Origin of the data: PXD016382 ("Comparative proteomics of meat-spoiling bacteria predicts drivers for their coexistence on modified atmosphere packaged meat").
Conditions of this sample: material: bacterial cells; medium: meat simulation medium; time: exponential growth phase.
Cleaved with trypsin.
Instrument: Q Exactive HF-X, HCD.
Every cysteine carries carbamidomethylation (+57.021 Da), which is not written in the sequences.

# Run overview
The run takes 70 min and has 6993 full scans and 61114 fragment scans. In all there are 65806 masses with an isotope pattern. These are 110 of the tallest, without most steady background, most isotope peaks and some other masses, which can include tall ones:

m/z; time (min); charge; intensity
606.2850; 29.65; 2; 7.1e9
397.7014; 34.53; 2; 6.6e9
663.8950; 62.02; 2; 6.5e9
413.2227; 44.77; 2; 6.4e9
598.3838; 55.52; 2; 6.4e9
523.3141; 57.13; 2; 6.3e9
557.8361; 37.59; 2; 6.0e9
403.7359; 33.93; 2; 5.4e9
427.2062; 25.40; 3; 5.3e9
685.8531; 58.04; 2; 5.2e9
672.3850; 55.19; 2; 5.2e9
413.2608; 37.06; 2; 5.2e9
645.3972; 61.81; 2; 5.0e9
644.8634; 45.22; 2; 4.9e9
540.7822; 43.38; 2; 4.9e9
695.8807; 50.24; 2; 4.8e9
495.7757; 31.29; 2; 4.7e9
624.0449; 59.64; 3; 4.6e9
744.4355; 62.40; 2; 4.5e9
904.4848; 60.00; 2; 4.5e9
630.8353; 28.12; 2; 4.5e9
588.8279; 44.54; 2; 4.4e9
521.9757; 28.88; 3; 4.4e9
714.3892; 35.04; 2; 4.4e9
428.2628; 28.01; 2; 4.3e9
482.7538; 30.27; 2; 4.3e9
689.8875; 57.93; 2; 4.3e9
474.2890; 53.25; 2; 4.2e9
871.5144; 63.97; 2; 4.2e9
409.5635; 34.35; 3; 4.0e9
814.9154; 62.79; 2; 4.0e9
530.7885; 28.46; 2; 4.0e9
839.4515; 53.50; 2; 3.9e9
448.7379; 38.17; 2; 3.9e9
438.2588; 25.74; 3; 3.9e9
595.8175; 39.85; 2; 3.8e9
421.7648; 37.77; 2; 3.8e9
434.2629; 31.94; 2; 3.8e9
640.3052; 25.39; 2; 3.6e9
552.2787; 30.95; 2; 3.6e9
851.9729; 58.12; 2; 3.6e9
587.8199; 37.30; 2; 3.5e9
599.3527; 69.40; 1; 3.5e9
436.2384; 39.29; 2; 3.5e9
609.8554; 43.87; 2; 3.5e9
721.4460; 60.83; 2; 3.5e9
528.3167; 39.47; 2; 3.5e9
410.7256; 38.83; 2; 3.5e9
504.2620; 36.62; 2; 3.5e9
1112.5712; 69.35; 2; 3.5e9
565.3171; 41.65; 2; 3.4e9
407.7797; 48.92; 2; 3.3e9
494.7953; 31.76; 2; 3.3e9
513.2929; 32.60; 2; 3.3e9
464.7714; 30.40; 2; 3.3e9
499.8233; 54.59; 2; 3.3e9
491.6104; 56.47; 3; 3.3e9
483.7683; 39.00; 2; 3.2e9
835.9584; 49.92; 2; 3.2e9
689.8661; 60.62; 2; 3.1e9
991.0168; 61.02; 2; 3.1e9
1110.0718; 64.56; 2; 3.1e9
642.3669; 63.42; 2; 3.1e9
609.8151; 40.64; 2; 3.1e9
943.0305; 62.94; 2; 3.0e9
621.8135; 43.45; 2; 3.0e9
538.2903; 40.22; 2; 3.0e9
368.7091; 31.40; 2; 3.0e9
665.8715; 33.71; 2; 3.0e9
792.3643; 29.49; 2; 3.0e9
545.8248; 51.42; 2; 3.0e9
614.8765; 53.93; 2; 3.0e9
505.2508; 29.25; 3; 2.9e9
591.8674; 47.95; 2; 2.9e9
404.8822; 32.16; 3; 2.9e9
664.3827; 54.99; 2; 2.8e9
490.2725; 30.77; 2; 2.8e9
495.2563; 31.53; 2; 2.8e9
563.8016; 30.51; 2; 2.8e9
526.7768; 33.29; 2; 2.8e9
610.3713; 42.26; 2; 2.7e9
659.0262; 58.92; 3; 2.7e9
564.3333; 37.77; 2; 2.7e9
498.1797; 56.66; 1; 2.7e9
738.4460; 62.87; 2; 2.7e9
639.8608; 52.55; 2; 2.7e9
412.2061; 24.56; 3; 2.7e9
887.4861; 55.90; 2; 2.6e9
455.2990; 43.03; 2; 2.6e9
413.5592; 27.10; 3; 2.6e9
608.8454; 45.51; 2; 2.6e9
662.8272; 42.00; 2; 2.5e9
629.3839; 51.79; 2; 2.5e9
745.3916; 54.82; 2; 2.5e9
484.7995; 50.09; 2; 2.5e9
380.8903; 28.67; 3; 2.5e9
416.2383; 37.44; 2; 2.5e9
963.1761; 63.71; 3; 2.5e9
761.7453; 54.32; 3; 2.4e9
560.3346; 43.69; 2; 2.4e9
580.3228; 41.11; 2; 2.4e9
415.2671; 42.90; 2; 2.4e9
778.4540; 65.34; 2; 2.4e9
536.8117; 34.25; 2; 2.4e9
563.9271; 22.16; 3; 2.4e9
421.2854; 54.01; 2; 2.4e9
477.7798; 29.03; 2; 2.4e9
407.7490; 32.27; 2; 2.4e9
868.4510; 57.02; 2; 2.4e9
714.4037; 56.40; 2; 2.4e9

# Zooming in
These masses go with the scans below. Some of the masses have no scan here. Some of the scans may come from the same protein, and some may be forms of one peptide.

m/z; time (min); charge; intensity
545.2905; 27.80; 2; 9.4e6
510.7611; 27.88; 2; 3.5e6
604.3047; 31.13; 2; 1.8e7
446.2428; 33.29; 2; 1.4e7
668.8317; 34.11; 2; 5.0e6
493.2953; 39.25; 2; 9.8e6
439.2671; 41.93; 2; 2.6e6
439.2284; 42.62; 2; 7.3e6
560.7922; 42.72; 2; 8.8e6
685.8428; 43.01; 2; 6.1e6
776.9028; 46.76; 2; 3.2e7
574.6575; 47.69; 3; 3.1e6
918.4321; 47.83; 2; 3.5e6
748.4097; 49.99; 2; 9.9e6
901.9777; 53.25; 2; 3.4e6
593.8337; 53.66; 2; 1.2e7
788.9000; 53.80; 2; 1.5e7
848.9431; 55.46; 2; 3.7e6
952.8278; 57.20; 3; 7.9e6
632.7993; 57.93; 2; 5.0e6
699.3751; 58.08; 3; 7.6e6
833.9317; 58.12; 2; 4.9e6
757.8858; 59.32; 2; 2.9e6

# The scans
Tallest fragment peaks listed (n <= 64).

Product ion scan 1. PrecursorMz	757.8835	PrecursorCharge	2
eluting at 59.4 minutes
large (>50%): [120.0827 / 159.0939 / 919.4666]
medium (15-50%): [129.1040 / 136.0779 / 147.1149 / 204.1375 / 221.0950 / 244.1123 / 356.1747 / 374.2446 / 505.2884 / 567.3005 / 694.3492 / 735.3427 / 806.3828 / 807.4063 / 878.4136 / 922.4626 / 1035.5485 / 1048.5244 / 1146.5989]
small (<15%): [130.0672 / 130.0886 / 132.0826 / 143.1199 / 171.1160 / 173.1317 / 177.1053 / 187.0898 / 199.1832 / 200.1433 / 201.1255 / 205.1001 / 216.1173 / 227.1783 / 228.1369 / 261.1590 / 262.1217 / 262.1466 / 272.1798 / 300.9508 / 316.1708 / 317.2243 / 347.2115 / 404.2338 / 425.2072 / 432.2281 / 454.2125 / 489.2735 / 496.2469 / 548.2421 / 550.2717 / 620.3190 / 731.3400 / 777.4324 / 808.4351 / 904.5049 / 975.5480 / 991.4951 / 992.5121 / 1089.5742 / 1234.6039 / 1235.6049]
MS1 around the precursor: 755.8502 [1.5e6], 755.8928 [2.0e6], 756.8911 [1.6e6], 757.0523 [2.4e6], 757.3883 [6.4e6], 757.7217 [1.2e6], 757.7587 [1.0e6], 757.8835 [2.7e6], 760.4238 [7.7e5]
Matched peaks:
ion	m/z
imm F	120.08
y1-H2O	129.10
y1-NH3	130.09
imm Y	136.08
y1	147.11
y2	204.14
b2	221.10
internal GGI	228.14
internal GFG	262.12
y3	317.22
y4	374.24
y5	505.29
y6	620.32
y7	735.34
y8	806.38
y9	919.47
y11	1089.57
y12	1146.60
Peptide call: YGFGGILADDMGLGK at M+1 - 0.99

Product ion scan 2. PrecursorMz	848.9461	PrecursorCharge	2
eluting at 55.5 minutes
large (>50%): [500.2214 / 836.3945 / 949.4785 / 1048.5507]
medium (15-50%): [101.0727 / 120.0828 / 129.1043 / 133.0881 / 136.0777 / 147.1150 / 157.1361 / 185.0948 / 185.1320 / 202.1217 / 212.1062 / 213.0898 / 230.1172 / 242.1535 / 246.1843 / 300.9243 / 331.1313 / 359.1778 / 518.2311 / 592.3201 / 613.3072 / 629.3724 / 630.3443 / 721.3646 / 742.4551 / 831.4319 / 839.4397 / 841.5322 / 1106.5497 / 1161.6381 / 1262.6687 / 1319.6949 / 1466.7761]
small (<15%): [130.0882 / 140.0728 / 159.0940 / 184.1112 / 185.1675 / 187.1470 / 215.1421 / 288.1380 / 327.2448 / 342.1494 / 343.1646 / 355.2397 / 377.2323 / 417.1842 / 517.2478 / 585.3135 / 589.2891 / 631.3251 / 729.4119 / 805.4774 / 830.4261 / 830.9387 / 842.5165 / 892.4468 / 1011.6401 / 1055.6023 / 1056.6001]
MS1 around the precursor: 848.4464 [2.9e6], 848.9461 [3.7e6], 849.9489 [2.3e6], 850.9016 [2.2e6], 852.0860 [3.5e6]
Matched peaks:
ion	m/z
a1	101.07
imm F	120.08
y1-H2O	129.10
y1-NH3	130.09
y1	147.12
internal TL-CO	187.15
a2	202.12
b2-H2O	212.11
b2-NH3	213.09
internal TL	215.14
b2	230.12
y2	246.18
b3-H2O	359.18
b4-NH3	417.18
b5-H2O	517.25
b5-NH3	518.23
y5	592.32
y6	721.36
y7	836.39
parent-H2O++	839.44
y8	949.48
y9	1048.55
y10	1161.64
y12	1319.69
y13	1466.78
Peptide call: QTFGTLVLDESQMVK at M+1 - 0.99

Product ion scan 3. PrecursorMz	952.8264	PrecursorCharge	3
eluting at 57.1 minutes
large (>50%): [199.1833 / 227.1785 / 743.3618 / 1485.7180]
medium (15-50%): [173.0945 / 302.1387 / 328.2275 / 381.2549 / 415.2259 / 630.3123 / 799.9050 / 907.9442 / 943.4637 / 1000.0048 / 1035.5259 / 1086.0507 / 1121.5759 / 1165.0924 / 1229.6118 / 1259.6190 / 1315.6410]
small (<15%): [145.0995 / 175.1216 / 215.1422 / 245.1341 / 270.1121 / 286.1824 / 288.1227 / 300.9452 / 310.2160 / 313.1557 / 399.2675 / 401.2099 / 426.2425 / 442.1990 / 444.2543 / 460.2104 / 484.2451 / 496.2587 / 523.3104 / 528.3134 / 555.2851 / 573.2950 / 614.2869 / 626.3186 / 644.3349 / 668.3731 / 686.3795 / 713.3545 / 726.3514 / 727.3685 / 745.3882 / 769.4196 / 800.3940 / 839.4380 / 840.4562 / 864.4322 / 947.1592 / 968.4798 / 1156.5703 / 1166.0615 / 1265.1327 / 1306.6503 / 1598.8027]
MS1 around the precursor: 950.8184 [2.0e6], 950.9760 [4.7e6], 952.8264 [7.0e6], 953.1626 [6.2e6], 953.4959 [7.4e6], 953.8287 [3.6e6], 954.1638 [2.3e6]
Matched peaks:
ion	m/z
internal TA-CO	145.10
internal TA	173.09
y1	175.12
a2	199.18
internal IT	215.14
b2	227.18
internal AES-H2O	270.11
internal ITA	286.18
internal AES	288.12
internal TAE	302.14
b3-H2O	310.22
y5++	313.16
b3	328.23
b4-H2O	381.25
b4	399.27
internal IASE	401.21
internal ITAE	415.23
y4	496.26
b5	528.31
y11++	630.31
b7-H2O	668.37
b7	686.38
y6	726.35
y13++	743.36
b8-H2O	769.42
y14++	799.91
y7	839.44
b9-H2O	840.46
y15++	864.43
y16++	907.94
y17++	943.46
parent-NH3+++	947.16
y8	968.48
y18++	1000.00
y19++	1035.53
y20++	1086.05
y21++	1121.58
y22-NH3++	1156.57
y22++	1165.09
y23++	1229.61
y11	1259.62
y24++	1265.13
y25-H2O++	1306.65
y25++	1315.64
y13	1485.72
y14	1598.80
Peptide call: IITAESATAIASELPEPGHELTESFSR - 0.99

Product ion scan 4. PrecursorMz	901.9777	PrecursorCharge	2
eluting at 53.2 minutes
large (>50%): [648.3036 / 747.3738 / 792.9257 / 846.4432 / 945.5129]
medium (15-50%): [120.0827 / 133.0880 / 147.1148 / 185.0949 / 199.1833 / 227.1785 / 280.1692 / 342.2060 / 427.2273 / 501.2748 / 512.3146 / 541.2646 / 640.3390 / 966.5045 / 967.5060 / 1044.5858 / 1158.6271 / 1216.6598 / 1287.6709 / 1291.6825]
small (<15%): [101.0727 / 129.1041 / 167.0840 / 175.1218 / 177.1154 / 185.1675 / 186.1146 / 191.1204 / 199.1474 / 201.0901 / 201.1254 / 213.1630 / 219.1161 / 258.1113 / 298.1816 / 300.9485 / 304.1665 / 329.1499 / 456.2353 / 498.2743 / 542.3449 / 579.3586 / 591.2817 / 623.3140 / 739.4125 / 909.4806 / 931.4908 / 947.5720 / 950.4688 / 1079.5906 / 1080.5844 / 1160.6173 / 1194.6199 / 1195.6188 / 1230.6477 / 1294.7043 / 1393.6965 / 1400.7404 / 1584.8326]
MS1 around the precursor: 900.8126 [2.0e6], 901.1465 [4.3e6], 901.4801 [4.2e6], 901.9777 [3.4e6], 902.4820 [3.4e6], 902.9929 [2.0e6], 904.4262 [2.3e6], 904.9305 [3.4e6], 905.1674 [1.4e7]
Matched peaks:
ion	m/z
imm F	120.08
internal PS-H2O	167.08
y1	175.12
internal PS	185.09
a2	191.12
internal VV	199.15
internal AE	201.09
internal SI	201.13
b2	219.12
internal PSI-H2O	280.17
internal PSI	298.18
y2	304.17
internal PSIE	427.23
b5-H2O	498.27
y5	591.28
internal PSIENV	640.34
y6	648.30
y7	747.37
y15++	792.93
y8	846.44
y9	945.51
y10	1044.59
y11	1158.63
y12	1287.67
y15	1584.83
Peptide call: FAPSIENVVVVGSAEER - 0.99
Likely co-fragmented peptide: LIDVTNNHSSLVAEQLGNTDATFIK (3+, m/z 900.82): y1 147.11, b2 227.18, b3 342.21, y5 579.36, y8 909.48, y9 966.50, y10 1079.59, b11 1194.62

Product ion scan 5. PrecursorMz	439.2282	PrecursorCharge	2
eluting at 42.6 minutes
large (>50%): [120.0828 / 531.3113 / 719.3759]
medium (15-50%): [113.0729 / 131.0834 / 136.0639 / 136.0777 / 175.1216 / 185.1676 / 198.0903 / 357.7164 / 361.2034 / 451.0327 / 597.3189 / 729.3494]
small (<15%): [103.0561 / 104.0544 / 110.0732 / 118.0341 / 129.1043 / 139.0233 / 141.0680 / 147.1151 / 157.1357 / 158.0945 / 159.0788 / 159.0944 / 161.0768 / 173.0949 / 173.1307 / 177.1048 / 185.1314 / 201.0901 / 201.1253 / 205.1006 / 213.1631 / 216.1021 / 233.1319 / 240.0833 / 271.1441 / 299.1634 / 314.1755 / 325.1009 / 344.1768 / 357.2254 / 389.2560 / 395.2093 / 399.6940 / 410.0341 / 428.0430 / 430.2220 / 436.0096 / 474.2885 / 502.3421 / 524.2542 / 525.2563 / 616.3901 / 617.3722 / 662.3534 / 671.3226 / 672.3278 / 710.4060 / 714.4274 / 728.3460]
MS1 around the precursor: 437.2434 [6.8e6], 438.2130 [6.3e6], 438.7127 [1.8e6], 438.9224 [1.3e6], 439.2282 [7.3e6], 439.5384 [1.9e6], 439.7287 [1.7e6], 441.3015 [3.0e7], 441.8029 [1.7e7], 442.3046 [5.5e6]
Matched peaks:
ion	m/z
imm M	104.05
a2	131.08
b2-H2O	141.07
y1-NH3	158.09
b2	159.08
imm W	159.09
y1	175.12
b3-H2O	198.09
b3	216.10
y2-NH3	344.18
y2	361.20
parent-H2O++	430.22
y3	474.29
y4	531.31
y5	662.35
y6	719.38
Peptide call: GTGMGIWR - 0.99
Likely co-fragmented peptide: FGFEGYR (2+, m/z 438.21): b2 205.10, y3 395.21, y4 524.25, y5 671.32, y6 728.35

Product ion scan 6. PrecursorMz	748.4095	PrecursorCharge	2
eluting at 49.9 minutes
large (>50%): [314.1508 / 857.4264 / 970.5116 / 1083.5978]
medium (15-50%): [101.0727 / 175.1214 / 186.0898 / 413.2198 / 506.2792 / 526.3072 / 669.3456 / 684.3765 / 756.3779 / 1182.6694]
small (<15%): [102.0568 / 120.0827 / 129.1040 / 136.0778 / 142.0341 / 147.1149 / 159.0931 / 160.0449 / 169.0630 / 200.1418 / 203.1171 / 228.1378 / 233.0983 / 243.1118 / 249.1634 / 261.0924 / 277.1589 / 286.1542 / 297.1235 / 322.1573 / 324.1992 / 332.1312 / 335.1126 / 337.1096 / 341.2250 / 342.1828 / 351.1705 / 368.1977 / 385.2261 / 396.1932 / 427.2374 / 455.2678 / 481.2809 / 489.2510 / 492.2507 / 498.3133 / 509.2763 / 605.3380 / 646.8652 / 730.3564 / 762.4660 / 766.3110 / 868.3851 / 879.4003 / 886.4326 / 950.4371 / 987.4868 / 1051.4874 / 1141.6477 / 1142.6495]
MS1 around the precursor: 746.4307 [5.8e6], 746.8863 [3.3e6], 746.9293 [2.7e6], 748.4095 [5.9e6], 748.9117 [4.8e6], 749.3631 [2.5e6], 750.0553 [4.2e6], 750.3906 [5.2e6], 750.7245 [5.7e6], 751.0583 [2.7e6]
Matched peaks:
ion	m/z
imm Q	101.07
imm F	120.08
imm Y	136.08
b2-NH3	169.06
y1	175.12
b2	186.09
internal QV-CO	200.14
internal QV	228.14
internal NQ	243.11
a3	286.15
b3-NH3	297.12
b3	314.15
internal QVL	341.23
internal NQV	342.18
a4	385.23
b4-NH3	396.19
b4	413.22
internal NQVL	455.27
y4-NH3	489.25
a5	498.31
y4	506.28
b5-NH3	509.28
b5	526.31
y11-H2O++	646.87
y5	669.35
y6	756.38
y7	857.43
y8	970.51
y9	1083.60
y10	1182.67
Peptide call: ANQVLITSYPSFR - 0.99

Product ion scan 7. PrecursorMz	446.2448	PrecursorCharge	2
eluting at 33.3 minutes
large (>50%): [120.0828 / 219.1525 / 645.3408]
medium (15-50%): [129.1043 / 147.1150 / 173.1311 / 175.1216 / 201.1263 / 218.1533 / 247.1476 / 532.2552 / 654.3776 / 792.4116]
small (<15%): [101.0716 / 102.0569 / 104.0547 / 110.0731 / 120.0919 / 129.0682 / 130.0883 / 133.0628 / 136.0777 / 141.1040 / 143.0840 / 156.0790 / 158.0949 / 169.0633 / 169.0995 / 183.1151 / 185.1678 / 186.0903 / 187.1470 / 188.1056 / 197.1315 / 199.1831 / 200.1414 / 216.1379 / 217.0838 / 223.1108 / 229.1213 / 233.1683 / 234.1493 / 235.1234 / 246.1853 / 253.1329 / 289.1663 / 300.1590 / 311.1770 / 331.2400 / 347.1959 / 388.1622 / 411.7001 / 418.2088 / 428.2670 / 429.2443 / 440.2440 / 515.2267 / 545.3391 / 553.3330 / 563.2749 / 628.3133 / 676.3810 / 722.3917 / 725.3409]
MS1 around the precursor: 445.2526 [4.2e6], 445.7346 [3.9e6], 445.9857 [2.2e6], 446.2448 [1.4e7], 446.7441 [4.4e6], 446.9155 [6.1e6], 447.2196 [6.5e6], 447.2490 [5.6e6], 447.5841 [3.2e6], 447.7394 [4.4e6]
Matched peaks:
ion	m/z
imm E	102.06
imm F	120.08
y1-NH3	158.09
y1	175.12
a2	219.15
b2	247.15
y2	289.17
y3	418.21
y4-NH3	515.23
y4	532.26
y5-NH3	628.31
y5	645.34
y6	792.41
Peptide call: VFLNENR - 0.99

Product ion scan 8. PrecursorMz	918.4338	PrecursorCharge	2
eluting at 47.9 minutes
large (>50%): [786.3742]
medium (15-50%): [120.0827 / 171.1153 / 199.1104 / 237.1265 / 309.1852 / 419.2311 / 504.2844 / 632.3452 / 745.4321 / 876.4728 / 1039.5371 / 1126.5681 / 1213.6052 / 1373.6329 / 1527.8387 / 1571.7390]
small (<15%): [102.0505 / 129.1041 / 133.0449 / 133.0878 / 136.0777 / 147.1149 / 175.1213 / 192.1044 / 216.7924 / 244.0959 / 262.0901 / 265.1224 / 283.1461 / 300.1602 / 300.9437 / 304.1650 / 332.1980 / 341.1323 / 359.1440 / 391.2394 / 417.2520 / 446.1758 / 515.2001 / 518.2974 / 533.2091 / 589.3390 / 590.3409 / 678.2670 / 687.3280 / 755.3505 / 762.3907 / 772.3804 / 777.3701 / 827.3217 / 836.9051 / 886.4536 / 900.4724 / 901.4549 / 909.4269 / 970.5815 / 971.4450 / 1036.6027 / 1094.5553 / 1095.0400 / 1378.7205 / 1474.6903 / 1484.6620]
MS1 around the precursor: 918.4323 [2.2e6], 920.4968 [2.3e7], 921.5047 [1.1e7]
Matched peaks:
ion	m/z
imm C(cam)	133.04
imm Y	136.08
internal TP-CO	171.12
y1	175.12
internal TP	199.11
a2	237.13
internal TC	262.09
b2	265.12
internal TPT	300.16
y2	304.17
internal PTC-H2O	341.13
internal PTC	359.14
y3	417.25
internal PTCS	446.18
y4	504.28
internal PTCSS	533.21
y5	632.35
y11++	687.33
y6	745.43
y13-H2O++	777.37
y13++	786.37
y14++	836.91
y7	876.47
parent-H2O++	909.43
y8	1039.54
y9	1126.57
y10	1213.61
y11	1373.63
y12	1474.69
y13	1571.74
Peptide call: YTPTCSSYMIQSIER - 0.99

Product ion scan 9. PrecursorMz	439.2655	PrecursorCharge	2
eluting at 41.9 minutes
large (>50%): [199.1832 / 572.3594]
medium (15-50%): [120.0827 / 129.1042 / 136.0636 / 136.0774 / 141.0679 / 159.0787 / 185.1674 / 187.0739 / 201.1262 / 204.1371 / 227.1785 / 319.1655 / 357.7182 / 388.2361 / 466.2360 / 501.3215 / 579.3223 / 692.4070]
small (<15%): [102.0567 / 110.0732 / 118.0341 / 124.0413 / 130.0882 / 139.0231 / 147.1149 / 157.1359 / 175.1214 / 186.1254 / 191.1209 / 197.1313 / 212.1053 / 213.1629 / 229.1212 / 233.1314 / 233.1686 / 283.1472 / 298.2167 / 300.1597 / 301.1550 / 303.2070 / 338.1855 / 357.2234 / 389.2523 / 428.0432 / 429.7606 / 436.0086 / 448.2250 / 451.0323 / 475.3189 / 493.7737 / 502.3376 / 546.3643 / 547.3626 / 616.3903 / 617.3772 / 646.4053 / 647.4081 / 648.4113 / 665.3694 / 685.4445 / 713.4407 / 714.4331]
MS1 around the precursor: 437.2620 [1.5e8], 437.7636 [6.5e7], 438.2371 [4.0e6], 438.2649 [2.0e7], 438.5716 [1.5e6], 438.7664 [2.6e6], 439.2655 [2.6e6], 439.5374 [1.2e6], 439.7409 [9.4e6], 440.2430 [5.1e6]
Matched peaks:
ion	m/z
imm F	120.08
y1-H2O	129.10
y1-NH3	130.09
y1	147.11
b2	186.13
y2	204.14
b3-H2O	283.15
b3	301.16
b4	448.23
y6	692.41
Peptide call: GKDFILGK - 0.70 or none of these - 0.30

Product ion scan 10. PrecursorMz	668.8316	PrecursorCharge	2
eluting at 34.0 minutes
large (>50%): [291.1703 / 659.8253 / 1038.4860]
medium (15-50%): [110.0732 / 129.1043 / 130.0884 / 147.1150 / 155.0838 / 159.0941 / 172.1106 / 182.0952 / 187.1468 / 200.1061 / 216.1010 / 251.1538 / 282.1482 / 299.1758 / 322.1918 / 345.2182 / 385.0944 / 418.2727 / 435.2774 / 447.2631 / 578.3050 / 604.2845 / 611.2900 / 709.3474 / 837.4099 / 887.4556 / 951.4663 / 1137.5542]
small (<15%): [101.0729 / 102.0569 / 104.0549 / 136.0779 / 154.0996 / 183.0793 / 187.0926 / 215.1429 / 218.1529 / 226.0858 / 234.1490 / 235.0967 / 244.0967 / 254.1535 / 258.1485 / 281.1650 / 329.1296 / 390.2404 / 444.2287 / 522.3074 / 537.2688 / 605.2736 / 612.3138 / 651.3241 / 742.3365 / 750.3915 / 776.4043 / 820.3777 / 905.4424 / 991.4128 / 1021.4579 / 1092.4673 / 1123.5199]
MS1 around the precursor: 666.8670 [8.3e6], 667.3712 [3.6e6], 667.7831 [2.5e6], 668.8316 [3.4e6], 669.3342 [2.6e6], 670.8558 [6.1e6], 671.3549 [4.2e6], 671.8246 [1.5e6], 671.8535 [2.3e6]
Matched peaks:
ion	m/z
a1	101.07
imm M	104.05
y1-H2O	129.10
y1-NH3	130.09
y1	147.12
a2	172.11
b2-H2O	182.10
b2-NH3	183.08
b2	200.11
y2	234.15
internal AVS	258.15
b3-H2O	281.17
b3-NH3	282.15
y3	291.17
b3	299.18
y4	390.24
y5	447.26
y6	578.31
b6-NH3	611.29
parent-H2O++	659.83
y7	709.35
b7-NH3	742.34
y8-NH3	820.38
y8	837.41
y10-NH3	1021.46
y10	1038.49
y11	1137.55
Peptide call: QAVSNQMMGVGSK - 0.99

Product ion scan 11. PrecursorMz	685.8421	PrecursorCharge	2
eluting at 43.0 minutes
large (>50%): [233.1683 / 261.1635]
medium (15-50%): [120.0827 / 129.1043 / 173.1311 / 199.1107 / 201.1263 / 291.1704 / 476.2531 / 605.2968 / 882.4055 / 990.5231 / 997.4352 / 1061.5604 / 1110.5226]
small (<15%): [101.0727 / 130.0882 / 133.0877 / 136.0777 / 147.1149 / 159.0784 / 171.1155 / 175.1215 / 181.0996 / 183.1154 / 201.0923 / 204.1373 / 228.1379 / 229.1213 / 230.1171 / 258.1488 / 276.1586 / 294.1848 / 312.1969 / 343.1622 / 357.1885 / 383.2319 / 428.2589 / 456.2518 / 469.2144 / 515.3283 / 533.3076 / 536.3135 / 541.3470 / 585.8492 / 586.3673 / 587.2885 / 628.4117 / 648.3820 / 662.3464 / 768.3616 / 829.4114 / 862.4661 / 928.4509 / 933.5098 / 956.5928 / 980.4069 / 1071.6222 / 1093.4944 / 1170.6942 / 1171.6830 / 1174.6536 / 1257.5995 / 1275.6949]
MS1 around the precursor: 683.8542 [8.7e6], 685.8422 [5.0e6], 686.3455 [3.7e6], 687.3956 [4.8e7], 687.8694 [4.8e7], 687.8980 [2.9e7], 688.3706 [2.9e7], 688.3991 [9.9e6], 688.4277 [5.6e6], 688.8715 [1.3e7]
Matched peaks:
ion	m/z
imm Q	101.07
imm F	120.08
y1-H2O	129.10
y1-NH3	130.09
imm Y	136.08
y1	147.11
internal ID-CO	201.13
y2	204.14
internal ID	229.12
a2	233.17
b2	261.16
y3	291.17
y5	476.25
y6-H2O	587.29
y6	605.30
y7	768.36
y8	882.41
y9-NH3	980.41
y9	997.44
y10-NH3	1093.49
y10	1110.52
y11	1257.60
Peptide call: LFIDNYEGQSGK - 0.99

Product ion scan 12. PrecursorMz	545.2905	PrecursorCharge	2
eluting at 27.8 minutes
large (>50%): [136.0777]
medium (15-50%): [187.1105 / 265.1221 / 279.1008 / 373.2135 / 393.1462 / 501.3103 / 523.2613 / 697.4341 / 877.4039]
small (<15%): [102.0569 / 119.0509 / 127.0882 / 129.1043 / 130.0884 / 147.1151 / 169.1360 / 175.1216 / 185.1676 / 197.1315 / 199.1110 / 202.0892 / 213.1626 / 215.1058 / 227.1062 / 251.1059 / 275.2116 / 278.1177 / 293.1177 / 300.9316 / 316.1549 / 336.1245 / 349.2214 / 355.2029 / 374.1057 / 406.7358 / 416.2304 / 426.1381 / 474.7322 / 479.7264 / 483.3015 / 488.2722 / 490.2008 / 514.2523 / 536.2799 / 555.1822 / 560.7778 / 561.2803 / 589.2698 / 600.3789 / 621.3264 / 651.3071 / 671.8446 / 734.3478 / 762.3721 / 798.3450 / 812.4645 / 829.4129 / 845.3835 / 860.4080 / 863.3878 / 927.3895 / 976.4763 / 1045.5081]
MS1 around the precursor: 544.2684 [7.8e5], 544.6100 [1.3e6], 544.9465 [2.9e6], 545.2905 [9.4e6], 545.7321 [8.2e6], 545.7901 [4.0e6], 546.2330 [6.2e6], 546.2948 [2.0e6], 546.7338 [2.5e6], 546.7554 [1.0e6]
Matched peaks:
ion	m/z
imm E	102.06
y1-H2O	129.10
y1-NH3	130.09
imm Y	136.08
y1	147.12
internal PV-CO	169.14
internal PV	197.13
internal PE-CO	199.11
internal PE	227.11
internal YD-CO	251.11
y2	275.21
b3	278.12
internal YD	279.10
internal GYD	336.12
y6++	349.22
internal PEK	355.20
b4	393.15
y7++	406.74
y4-H2O	483.30
y8++	488.27
b5	490.20
y4	501.31
parent-H2O++	536.28
b6	589.27
y5	600.38
y6	697.43
y7	812.46
Peptide call: GGYDPVPEKK - 0.99
Likely co-fragmented peptide: YEM(ox)DYPEK (2+, m/z 545.73): b2 293.12, y3 373.21, b4 555.18, y5 651.31, y6 798.35, y7 927.39

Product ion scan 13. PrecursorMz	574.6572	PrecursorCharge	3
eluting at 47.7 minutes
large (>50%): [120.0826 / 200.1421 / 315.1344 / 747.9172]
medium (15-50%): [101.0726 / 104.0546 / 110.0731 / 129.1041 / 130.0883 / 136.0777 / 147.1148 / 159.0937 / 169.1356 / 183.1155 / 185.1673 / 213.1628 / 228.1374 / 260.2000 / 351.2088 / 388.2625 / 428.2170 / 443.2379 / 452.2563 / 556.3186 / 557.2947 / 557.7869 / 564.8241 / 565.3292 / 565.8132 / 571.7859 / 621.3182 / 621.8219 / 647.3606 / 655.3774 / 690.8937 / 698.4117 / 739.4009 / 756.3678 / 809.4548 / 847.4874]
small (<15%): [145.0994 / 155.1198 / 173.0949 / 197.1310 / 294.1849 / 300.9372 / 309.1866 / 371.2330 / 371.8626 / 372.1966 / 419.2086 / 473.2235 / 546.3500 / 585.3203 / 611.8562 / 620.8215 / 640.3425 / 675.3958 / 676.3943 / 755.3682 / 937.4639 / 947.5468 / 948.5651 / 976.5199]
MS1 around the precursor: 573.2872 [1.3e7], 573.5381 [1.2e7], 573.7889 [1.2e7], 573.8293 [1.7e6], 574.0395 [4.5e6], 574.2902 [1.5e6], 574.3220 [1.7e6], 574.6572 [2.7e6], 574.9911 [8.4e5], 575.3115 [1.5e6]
Matched peaks:
ion	m/z
imm Q	101.07
imm F	120.08
y1-H2O	129.10
y1-NH3	130.09
imm Y	136.08
y1	147.11
a2	200.14
b2	228.14
y2	294.18
y3	351.21
y4	452.26
y10++	611.86
y11++	655.38
y6-H2O	675.40
y12++	690.89
y13-NH3++	739.40
y13++	747.92
Peptide call: NLNASLRPYQITGFK - 0.99

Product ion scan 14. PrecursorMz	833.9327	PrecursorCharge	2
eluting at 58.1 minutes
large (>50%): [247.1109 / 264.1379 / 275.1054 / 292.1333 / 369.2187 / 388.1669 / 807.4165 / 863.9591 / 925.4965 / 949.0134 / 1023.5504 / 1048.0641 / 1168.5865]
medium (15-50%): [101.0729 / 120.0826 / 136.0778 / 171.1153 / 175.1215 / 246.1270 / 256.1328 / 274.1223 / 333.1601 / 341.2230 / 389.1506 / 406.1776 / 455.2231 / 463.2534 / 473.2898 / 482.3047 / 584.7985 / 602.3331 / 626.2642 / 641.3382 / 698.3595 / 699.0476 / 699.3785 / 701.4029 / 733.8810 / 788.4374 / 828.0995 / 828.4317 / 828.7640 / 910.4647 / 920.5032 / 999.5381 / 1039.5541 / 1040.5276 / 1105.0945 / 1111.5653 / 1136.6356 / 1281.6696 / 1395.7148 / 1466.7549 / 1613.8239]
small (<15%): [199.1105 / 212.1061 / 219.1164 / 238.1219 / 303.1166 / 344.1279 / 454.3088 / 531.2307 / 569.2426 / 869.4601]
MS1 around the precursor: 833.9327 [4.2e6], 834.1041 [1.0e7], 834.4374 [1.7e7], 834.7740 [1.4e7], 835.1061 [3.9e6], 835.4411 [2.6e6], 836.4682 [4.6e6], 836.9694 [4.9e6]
Matched peaks:
ion	m/z
imm F	120.08
b5	531.23
y8	910.46
y9	1023.55
y10	1136.64
Peptide call: LDNGMILSLETEGFK - 0.60 or none of these - 0.40

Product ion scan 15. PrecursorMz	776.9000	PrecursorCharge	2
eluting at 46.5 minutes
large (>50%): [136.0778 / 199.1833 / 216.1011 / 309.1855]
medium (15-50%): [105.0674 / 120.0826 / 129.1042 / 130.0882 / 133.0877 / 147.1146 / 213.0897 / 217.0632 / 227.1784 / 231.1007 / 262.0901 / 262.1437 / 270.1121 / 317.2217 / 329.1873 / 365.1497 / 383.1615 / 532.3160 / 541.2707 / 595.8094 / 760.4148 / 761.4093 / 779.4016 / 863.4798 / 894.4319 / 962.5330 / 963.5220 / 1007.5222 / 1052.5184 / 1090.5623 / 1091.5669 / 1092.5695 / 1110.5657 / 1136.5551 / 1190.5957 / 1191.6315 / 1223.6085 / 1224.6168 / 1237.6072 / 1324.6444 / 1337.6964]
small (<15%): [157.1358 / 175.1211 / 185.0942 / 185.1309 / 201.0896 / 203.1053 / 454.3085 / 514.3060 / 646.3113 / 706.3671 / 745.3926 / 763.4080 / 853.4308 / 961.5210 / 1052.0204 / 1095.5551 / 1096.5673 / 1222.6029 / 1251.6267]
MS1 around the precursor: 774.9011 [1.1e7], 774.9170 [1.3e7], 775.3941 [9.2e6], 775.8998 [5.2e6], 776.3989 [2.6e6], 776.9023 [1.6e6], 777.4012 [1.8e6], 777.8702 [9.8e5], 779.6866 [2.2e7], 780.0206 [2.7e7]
Matched peaks: no ion series assigned
Peptide call: not identified

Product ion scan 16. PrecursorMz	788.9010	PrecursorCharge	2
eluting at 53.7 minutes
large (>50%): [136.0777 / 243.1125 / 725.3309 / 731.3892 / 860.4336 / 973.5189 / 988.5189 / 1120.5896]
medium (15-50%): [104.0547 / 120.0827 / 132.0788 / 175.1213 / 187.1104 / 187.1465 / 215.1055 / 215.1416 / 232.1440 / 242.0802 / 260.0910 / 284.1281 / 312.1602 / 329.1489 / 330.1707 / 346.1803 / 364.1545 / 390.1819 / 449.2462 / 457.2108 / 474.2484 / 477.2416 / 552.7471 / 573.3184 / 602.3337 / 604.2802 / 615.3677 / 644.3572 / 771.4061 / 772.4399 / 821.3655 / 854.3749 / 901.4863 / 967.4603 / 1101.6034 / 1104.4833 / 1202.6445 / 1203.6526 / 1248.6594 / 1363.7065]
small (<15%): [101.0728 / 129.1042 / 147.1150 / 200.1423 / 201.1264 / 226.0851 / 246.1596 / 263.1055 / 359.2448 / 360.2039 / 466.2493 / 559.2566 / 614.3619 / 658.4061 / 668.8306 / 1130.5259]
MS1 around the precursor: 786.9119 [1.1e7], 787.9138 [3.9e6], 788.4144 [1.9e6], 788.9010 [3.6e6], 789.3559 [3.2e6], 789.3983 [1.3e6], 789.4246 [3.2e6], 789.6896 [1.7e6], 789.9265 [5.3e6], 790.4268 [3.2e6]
Matched peaks:
ion	m/z
imm Q	101.07
imm F	120.08
y1	175.12
a2	187.11
b2	215.11
y2	232.14
b3	329.15
y3	360.20
internal NQF	390.18
b4	457.21
y4	474.25
y5	573.32
b5	604.28
y6	644.36
y7	731.39
y8	860.43
y9	973.52
y10	1120.59
y11	1248.66
Peptide call: DVNQFLESAVNQGR - 0.99
Likely co-fragmented peptide: ITDFLSENAEVIAR (2+, m/z 789.42): b2 215.14, y2 246.16, b3 330.17, y3 359.24, b4 477.24, y7 772.44, y8 901.49, y9 988.52, y10 1101.60, y12 1363.71

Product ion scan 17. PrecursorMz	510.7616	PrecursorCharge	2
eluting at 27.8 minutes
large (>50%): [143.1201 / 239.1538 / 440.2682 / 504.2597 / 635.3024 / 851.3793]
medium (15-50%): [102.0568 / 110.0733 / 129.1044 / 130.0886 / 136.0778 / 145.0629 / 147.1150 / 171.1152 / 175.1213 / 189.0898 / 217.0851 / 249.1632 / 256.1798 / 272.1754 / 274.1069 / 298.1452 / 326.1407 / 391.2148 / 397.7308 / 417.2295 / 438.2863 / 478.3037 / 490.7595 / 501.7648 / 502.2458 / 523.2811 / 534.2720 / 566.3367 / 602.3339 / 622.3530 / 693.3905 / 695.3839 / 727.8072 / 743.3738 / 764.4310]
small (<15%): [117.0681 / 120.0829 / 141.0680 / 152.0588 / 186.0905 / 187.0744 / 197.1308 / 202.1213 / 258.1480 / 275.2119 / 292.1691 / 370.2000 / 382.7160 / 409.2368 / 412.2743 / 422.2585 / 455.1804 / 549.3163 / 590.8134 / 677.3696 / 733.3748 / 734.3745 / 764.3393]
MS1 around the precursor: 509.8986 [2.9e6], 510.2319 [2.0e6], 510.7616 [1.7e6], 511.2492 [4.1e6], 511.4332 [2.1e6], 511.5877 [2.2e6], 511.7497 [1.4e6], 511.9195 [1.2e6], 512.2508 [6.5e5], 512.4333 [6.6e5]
Matched peaks:
ion	m/z
imm E	102.06
y1-H2O	129.10
y1-NH3	130.09
imm Y	136.08
y1	147.12
y2	275.21
a3	298.15
b3	326.14
y6++	397.73
b4	455.18
parent-NH3++	502.25
y4-NH3	549.32
y4	566.34
y5-H2O	677.37
y5	695.38
Peptide call: (pyro)-QDVEQYKK - 0.99
Likely co-fragmented peptide: GISEMSGGQR (2+, m/z 511.25): b2 171.12, y1 175.12, b3 258.15, y4 417.23, y5 504.26, y6 635.30, y8 851.38

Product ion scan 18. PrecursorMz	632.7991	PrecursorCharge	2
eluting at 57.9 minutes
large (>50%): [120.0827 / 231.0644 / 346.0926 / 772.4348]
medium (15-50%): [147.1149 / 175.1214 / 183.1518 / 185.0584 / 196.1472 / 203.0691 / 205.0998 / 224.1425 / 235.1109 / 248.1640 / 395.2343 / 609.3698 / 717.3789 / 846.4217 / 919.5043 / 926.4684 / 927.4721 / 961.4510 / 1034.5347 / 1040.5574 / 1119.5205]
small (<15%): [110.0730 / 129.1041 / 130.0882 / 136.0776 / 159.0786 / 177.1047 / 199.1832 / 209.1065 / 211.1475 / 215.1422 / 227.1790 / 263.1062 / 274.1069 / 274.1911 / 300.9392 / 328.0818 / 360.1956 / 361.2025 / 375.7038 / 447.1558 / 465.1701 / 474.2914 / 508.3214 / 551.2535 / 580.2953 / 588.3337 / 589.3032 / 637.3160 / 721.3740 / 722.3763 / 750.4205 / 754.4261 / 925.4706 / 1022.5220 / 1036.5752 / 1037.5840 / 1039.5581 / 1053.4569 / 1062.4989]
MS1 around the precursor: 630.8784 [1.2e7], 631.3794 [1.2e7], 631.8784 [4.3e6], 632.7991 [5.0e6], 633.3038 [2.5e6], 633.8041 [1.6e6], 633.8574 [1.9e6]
Matched peaks:
ion	m/z
imm F	120.08
y1-H2O	129.10
y1-NH3	130.09
imm Y	136.08
y1	147.11
a2	203.07
internal TL	215.14
b2	231.06
internal DF-CO	235.11
y2	248.16
internal DF	263.11
b3-H2O	328.08
b3	346.09
y3	395.23
y4	508.32
y5	609.37
y6-H2O	754.43
y6	772.43
y7	919.50
y8	1034.53
Peptide call: DDDFYTLFTK - 0.99

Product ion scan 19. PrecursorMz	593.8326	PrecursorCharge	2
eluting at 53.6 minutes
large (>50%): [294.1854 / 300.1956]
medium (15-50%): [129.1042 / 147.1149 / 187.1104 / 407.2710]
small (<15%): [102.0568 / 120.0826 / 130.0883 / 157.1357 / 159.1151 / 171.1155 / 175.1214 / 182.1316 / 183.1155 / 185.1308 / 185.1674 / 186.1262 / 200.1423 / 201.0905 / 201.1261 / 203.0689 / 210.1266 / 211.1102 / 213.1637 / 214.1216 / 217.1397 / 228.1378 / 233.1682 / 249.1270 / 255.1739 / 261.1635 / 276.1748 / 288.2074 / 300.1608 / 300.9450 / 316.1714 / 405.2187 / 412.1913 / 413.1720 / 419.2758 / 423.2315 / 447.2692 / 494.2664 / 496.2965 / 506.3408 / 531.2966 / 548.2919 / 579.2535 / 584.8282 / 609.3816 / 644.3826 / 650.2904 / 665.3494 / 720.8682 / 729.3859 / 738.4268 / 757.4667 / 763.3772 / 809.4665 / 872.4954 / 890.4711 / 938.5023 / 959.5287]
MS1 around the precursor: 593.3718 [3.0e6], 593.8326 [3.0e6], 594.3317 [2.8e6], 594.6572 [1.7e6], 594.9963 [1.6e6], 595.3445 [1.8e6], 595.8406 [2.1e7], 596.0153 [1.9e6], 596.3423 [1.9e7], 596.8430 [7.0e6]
Matched peaks:
ion	m/z
imm E	102.06
y1	175.12
a2	200.14
b2-H2O	210.13
b2-NH3	211.11
b2	228.14
y2	288.21
b4-H2O	412.19
b4-NH3	413.17
y4	531.30
parent-H2O++	584.83
y5	644.38
y6	757.47
y7	872.50
y8	959.53
Peptide call: QVSDILNELR - 0.90

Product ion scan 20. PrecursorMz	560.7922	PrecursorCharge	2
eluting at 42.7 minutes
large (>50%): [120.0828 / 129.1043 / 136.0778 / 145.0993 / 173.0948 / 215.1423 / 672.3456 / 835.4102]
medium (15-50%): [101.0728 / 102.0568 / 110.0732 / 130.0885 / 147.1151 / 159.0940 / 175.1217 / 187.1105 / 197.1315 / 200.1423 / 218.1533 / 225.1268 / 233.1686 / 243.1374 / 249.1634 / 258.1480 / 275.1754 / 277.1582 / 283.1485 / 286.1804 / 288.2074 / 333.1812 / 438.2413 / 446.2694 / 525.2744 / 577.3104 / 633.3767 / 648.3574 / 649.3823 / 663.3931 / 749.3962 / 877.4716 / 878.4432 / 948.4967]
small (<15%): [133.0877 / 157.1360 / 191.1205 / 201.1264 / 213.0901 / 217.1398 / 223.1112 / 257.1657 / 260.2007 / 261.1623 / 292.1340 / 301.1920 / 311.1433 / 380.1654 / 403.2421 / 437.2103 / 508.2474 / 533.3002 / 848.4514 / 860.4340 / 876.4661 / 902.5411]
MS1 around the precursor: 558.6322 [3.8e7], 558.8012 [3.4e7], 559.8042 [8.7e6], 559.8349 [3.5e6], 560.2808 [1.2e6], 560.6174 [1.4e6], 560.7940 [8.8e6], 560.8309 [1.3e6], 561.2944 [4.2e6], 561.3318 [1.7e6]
Matched peaks:
ion	m/z
imm Q	101.07
imm F	120.08
y1-H2O	129.10
y1-NH3	130.09
imm Y	136.08
a2	145.10
y1	147.12
b2	173.09
internal IY-CO	249.16
y2-H2O	257.17
y2-NH3	258.15
y2	275.18
internal IY	277.16
internal YF-CO	283.15
b3	286.18
internal YQ	292.13
internal YF	311.14
y3	438.24
y4-NH3	508.25
y4	525.27
y5	672.35
y6	835.41
y7	948.50
Peptide call: TAIYFSYQK - 0.90
Likely co-fragmented peptide: ELETAMLDAK (2+, m/z 560.79): y2 218.15, b2 243.14, y3 333.18, y4 446.27, y5 577.31, y7 749.40, y8 878.44

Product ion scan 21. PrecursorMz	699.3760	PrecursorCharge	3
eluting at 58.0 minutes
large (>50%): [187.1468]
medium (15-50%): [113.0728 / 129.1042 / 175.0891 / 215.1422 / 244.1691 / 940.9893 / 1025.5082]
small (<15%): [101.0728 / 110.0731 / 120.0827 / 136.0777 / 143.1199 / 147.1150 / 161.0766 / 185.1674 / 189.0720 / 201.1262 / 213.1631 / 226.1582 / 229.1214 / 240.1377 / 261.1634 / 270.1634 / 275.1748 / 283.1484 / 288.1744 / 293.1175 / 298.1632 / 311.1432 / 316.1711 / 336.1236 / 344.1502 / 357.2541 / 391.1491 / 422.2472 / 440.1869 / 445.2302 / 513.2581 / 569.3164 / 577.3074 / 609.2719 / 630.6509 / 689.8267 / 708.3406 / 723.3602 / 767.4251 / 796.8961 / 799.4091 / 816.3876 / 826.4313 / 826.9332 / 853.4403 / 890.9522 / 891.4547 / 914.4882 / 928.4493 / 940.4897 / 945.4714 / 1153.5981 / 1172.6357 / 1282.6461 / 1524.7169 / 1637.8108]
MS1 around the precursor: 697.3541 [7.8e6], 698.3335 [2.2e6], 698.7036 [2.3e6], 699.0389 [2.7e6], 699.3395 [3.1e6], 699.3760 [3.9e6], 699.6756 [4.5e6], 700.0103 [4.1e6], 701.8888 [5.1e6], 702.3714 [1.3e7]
Matched peaks:
ion	m/z
imm H	110.07
imm F	120.08
y1-H2O	129.10
y1	147.12
a2	187.15
b2	215.14
y2-H2O	226.16
y2	244.17
internal VED	344.15
y3	357.25
y14++	826.43
y14++ 13C	826.93
y15++	890.95
y15++ 13C	891.45
y16++	940.49
y16++ 13C	940.99
y10	1172.64
Peptide call: TLVEDLNHPDLFEVDLPK at M+2 - 0.90

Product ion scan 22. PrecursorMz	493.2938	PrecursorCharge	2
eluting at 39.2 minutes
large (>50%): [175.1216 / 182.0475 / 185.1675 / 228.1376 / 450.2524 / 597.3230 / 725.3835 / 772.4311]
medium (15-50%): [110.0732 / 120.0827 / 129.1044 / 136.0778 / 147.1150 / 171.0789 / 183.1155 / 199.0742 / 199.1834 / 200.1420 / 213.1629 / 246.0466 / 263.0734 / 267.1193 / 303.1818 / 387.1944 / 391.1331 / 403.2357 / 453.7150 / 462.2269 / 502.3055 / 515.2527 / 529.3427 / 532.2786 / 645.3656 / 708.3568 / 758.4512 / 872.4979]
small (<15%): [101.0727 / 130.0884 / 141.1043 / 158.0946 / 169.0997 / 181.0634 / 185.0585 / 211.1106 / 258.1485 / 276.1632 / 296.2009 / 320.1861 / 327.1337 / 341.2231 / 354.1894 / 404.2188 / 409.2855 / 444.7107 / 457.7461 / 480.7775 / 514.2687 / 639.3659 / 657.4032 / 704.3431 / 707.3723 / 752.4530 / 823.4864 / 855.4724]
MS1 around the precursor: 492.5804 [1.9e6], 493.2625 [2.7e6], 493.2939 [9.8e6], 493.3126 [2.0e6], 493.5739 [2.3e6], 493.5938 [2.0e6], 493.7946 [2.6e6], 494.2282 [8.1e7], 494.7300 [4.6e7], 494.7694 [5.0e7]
Matched peaks:
ion	m/z
imm Q	101.07
y1-H2O	129.10
y1-NH3	130.09
y1	147.12
a2	200.14
b2-NH3	211.11
b2	228.14
y2-H2O	258.15
b3	341.22
y3-NH3	387.19
y3	404.22
y4-H2O	514.27
y4-NH3	515.25
y4	532.28
y5	645.37
y6	758.45
y7-NH3	855.47
y7	872.50
Peptide call: INLLQQEK - 0.99
Likely co-fragmented peptide: DM(ox)QFFGAR (2+, m/z 494.23): y1 175.12, b2 263.07, y3 303.18, b3 391.13, y4 450.25, y5 597.32, y6 725.38

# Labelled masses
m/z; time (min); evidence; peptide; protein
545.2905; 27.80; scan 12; GGYDPVPEKK; Putative membrane protein insertion efficiency factor (A0A2R8A1Z6)
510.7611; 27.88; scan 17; (pyro)-QDVEQYKK; Helicase SNF2 (A0A7Z8CYR9)
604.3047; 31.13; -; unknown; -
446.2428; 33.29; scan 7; VFLNENR; Helicase SNF2 (A0A7Z8CYR9)
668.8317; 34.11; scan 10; QAVSNQMMGVGSK; Helicase SNF2 (A0A7Z8CYR9)
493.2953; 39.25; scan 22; INLLQQEK; Helicase SNF2 (A0A7Z8CYR9)
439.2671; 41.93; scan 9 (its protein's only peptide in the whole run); GKDFILGK (uncertain); Uncharacterized protein (A0A1Z5AYG4), if the peptide is right (rests on one peptide)
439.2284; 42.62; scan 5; GTGMGIWR; Putative membrane protein insertion efficiency factor (A0A2R8A1Z6)
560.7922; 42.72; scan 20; TAIYFSYQK; Helicase SNF2 (A0A7Z8CYR9)
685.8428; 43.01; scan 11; LFIDNYEGQSGK; Helicase SNF2 (A0A7Z8CYR9)
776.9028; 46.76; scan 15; unknown; -
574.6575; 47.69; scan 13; NLNASLRPYQITGFK; Helicase SNF2 (A0A7Z8CYR9)
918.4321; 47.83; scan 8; YTPTCSSYMIQSIER; Putative membrane protein insertion efficiency factor (A0A2R8A1Z6)
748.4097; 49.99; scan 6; ANQVLITSYPSFR; Helicase SNF2 (A0A7Z8CYR9)
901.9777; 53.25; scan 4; FAPSIENVVVVGSAEER; Helicase SNF2 (A0A7Z8CYR9)
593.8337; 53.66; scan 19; QVSDILNELR; Helicase SNF2 (A0A7Z8CYR9)
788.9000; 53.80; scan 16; DVNQFLESAVNQGR; Helicase SNF2 (A0A7Z8CYR9)
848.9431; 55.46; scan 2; QTFGTLVLDESQMVK at M+1; Helicase SNF2 (A0A7Z8CYR9)
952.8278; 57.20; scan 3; IITAESATAIASELPEPGHELTESFSR; Helicase SNF2 (A0A7Z8CYR9)
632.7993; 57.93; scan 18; DDDFYTLFTK; Helicase SNF2 (A0A7Z8CYR9)
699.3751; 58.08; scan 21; TLVEDLNHPDLFEVDLPK at M+2; Helicase SNF2 (A0A7Z8CYR9)
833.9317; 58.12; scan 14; LDNGMILSLETEGFK (uncertain); Helicase SNF2 (A0A7Z8CYR9), if the peptide is right
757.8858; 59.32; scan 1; YGFGGILADDMGLGK at M+1; Helicase SNF2 (A0A7Z8CYR9)

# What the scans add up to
- Scans 1, 2, 3, 4, 6, 7, 10, 11, 13, 16, 17, 18, 19, 20, 21 and 22: 16 peptides of Helicase SNF2 (CKN69_09400, A0A7Z8CYR9). These scans cover residues 87-120, 171-184, 214-226, 381-389, 454-463, 548-557, 597-629, 637-651, 691-707, 716-751, 892-903 and 1034-1041 of its 1077 residues. Scan 14 may belong here too.
- Scans 5, 8 and 12: 3 peptides of Putative membrane protein insertion efficiency factor (CKN69_02230, A0A2R8A1Z6). These scans cover residues 27-41, 47-54 and 64-73 of its 77 residues.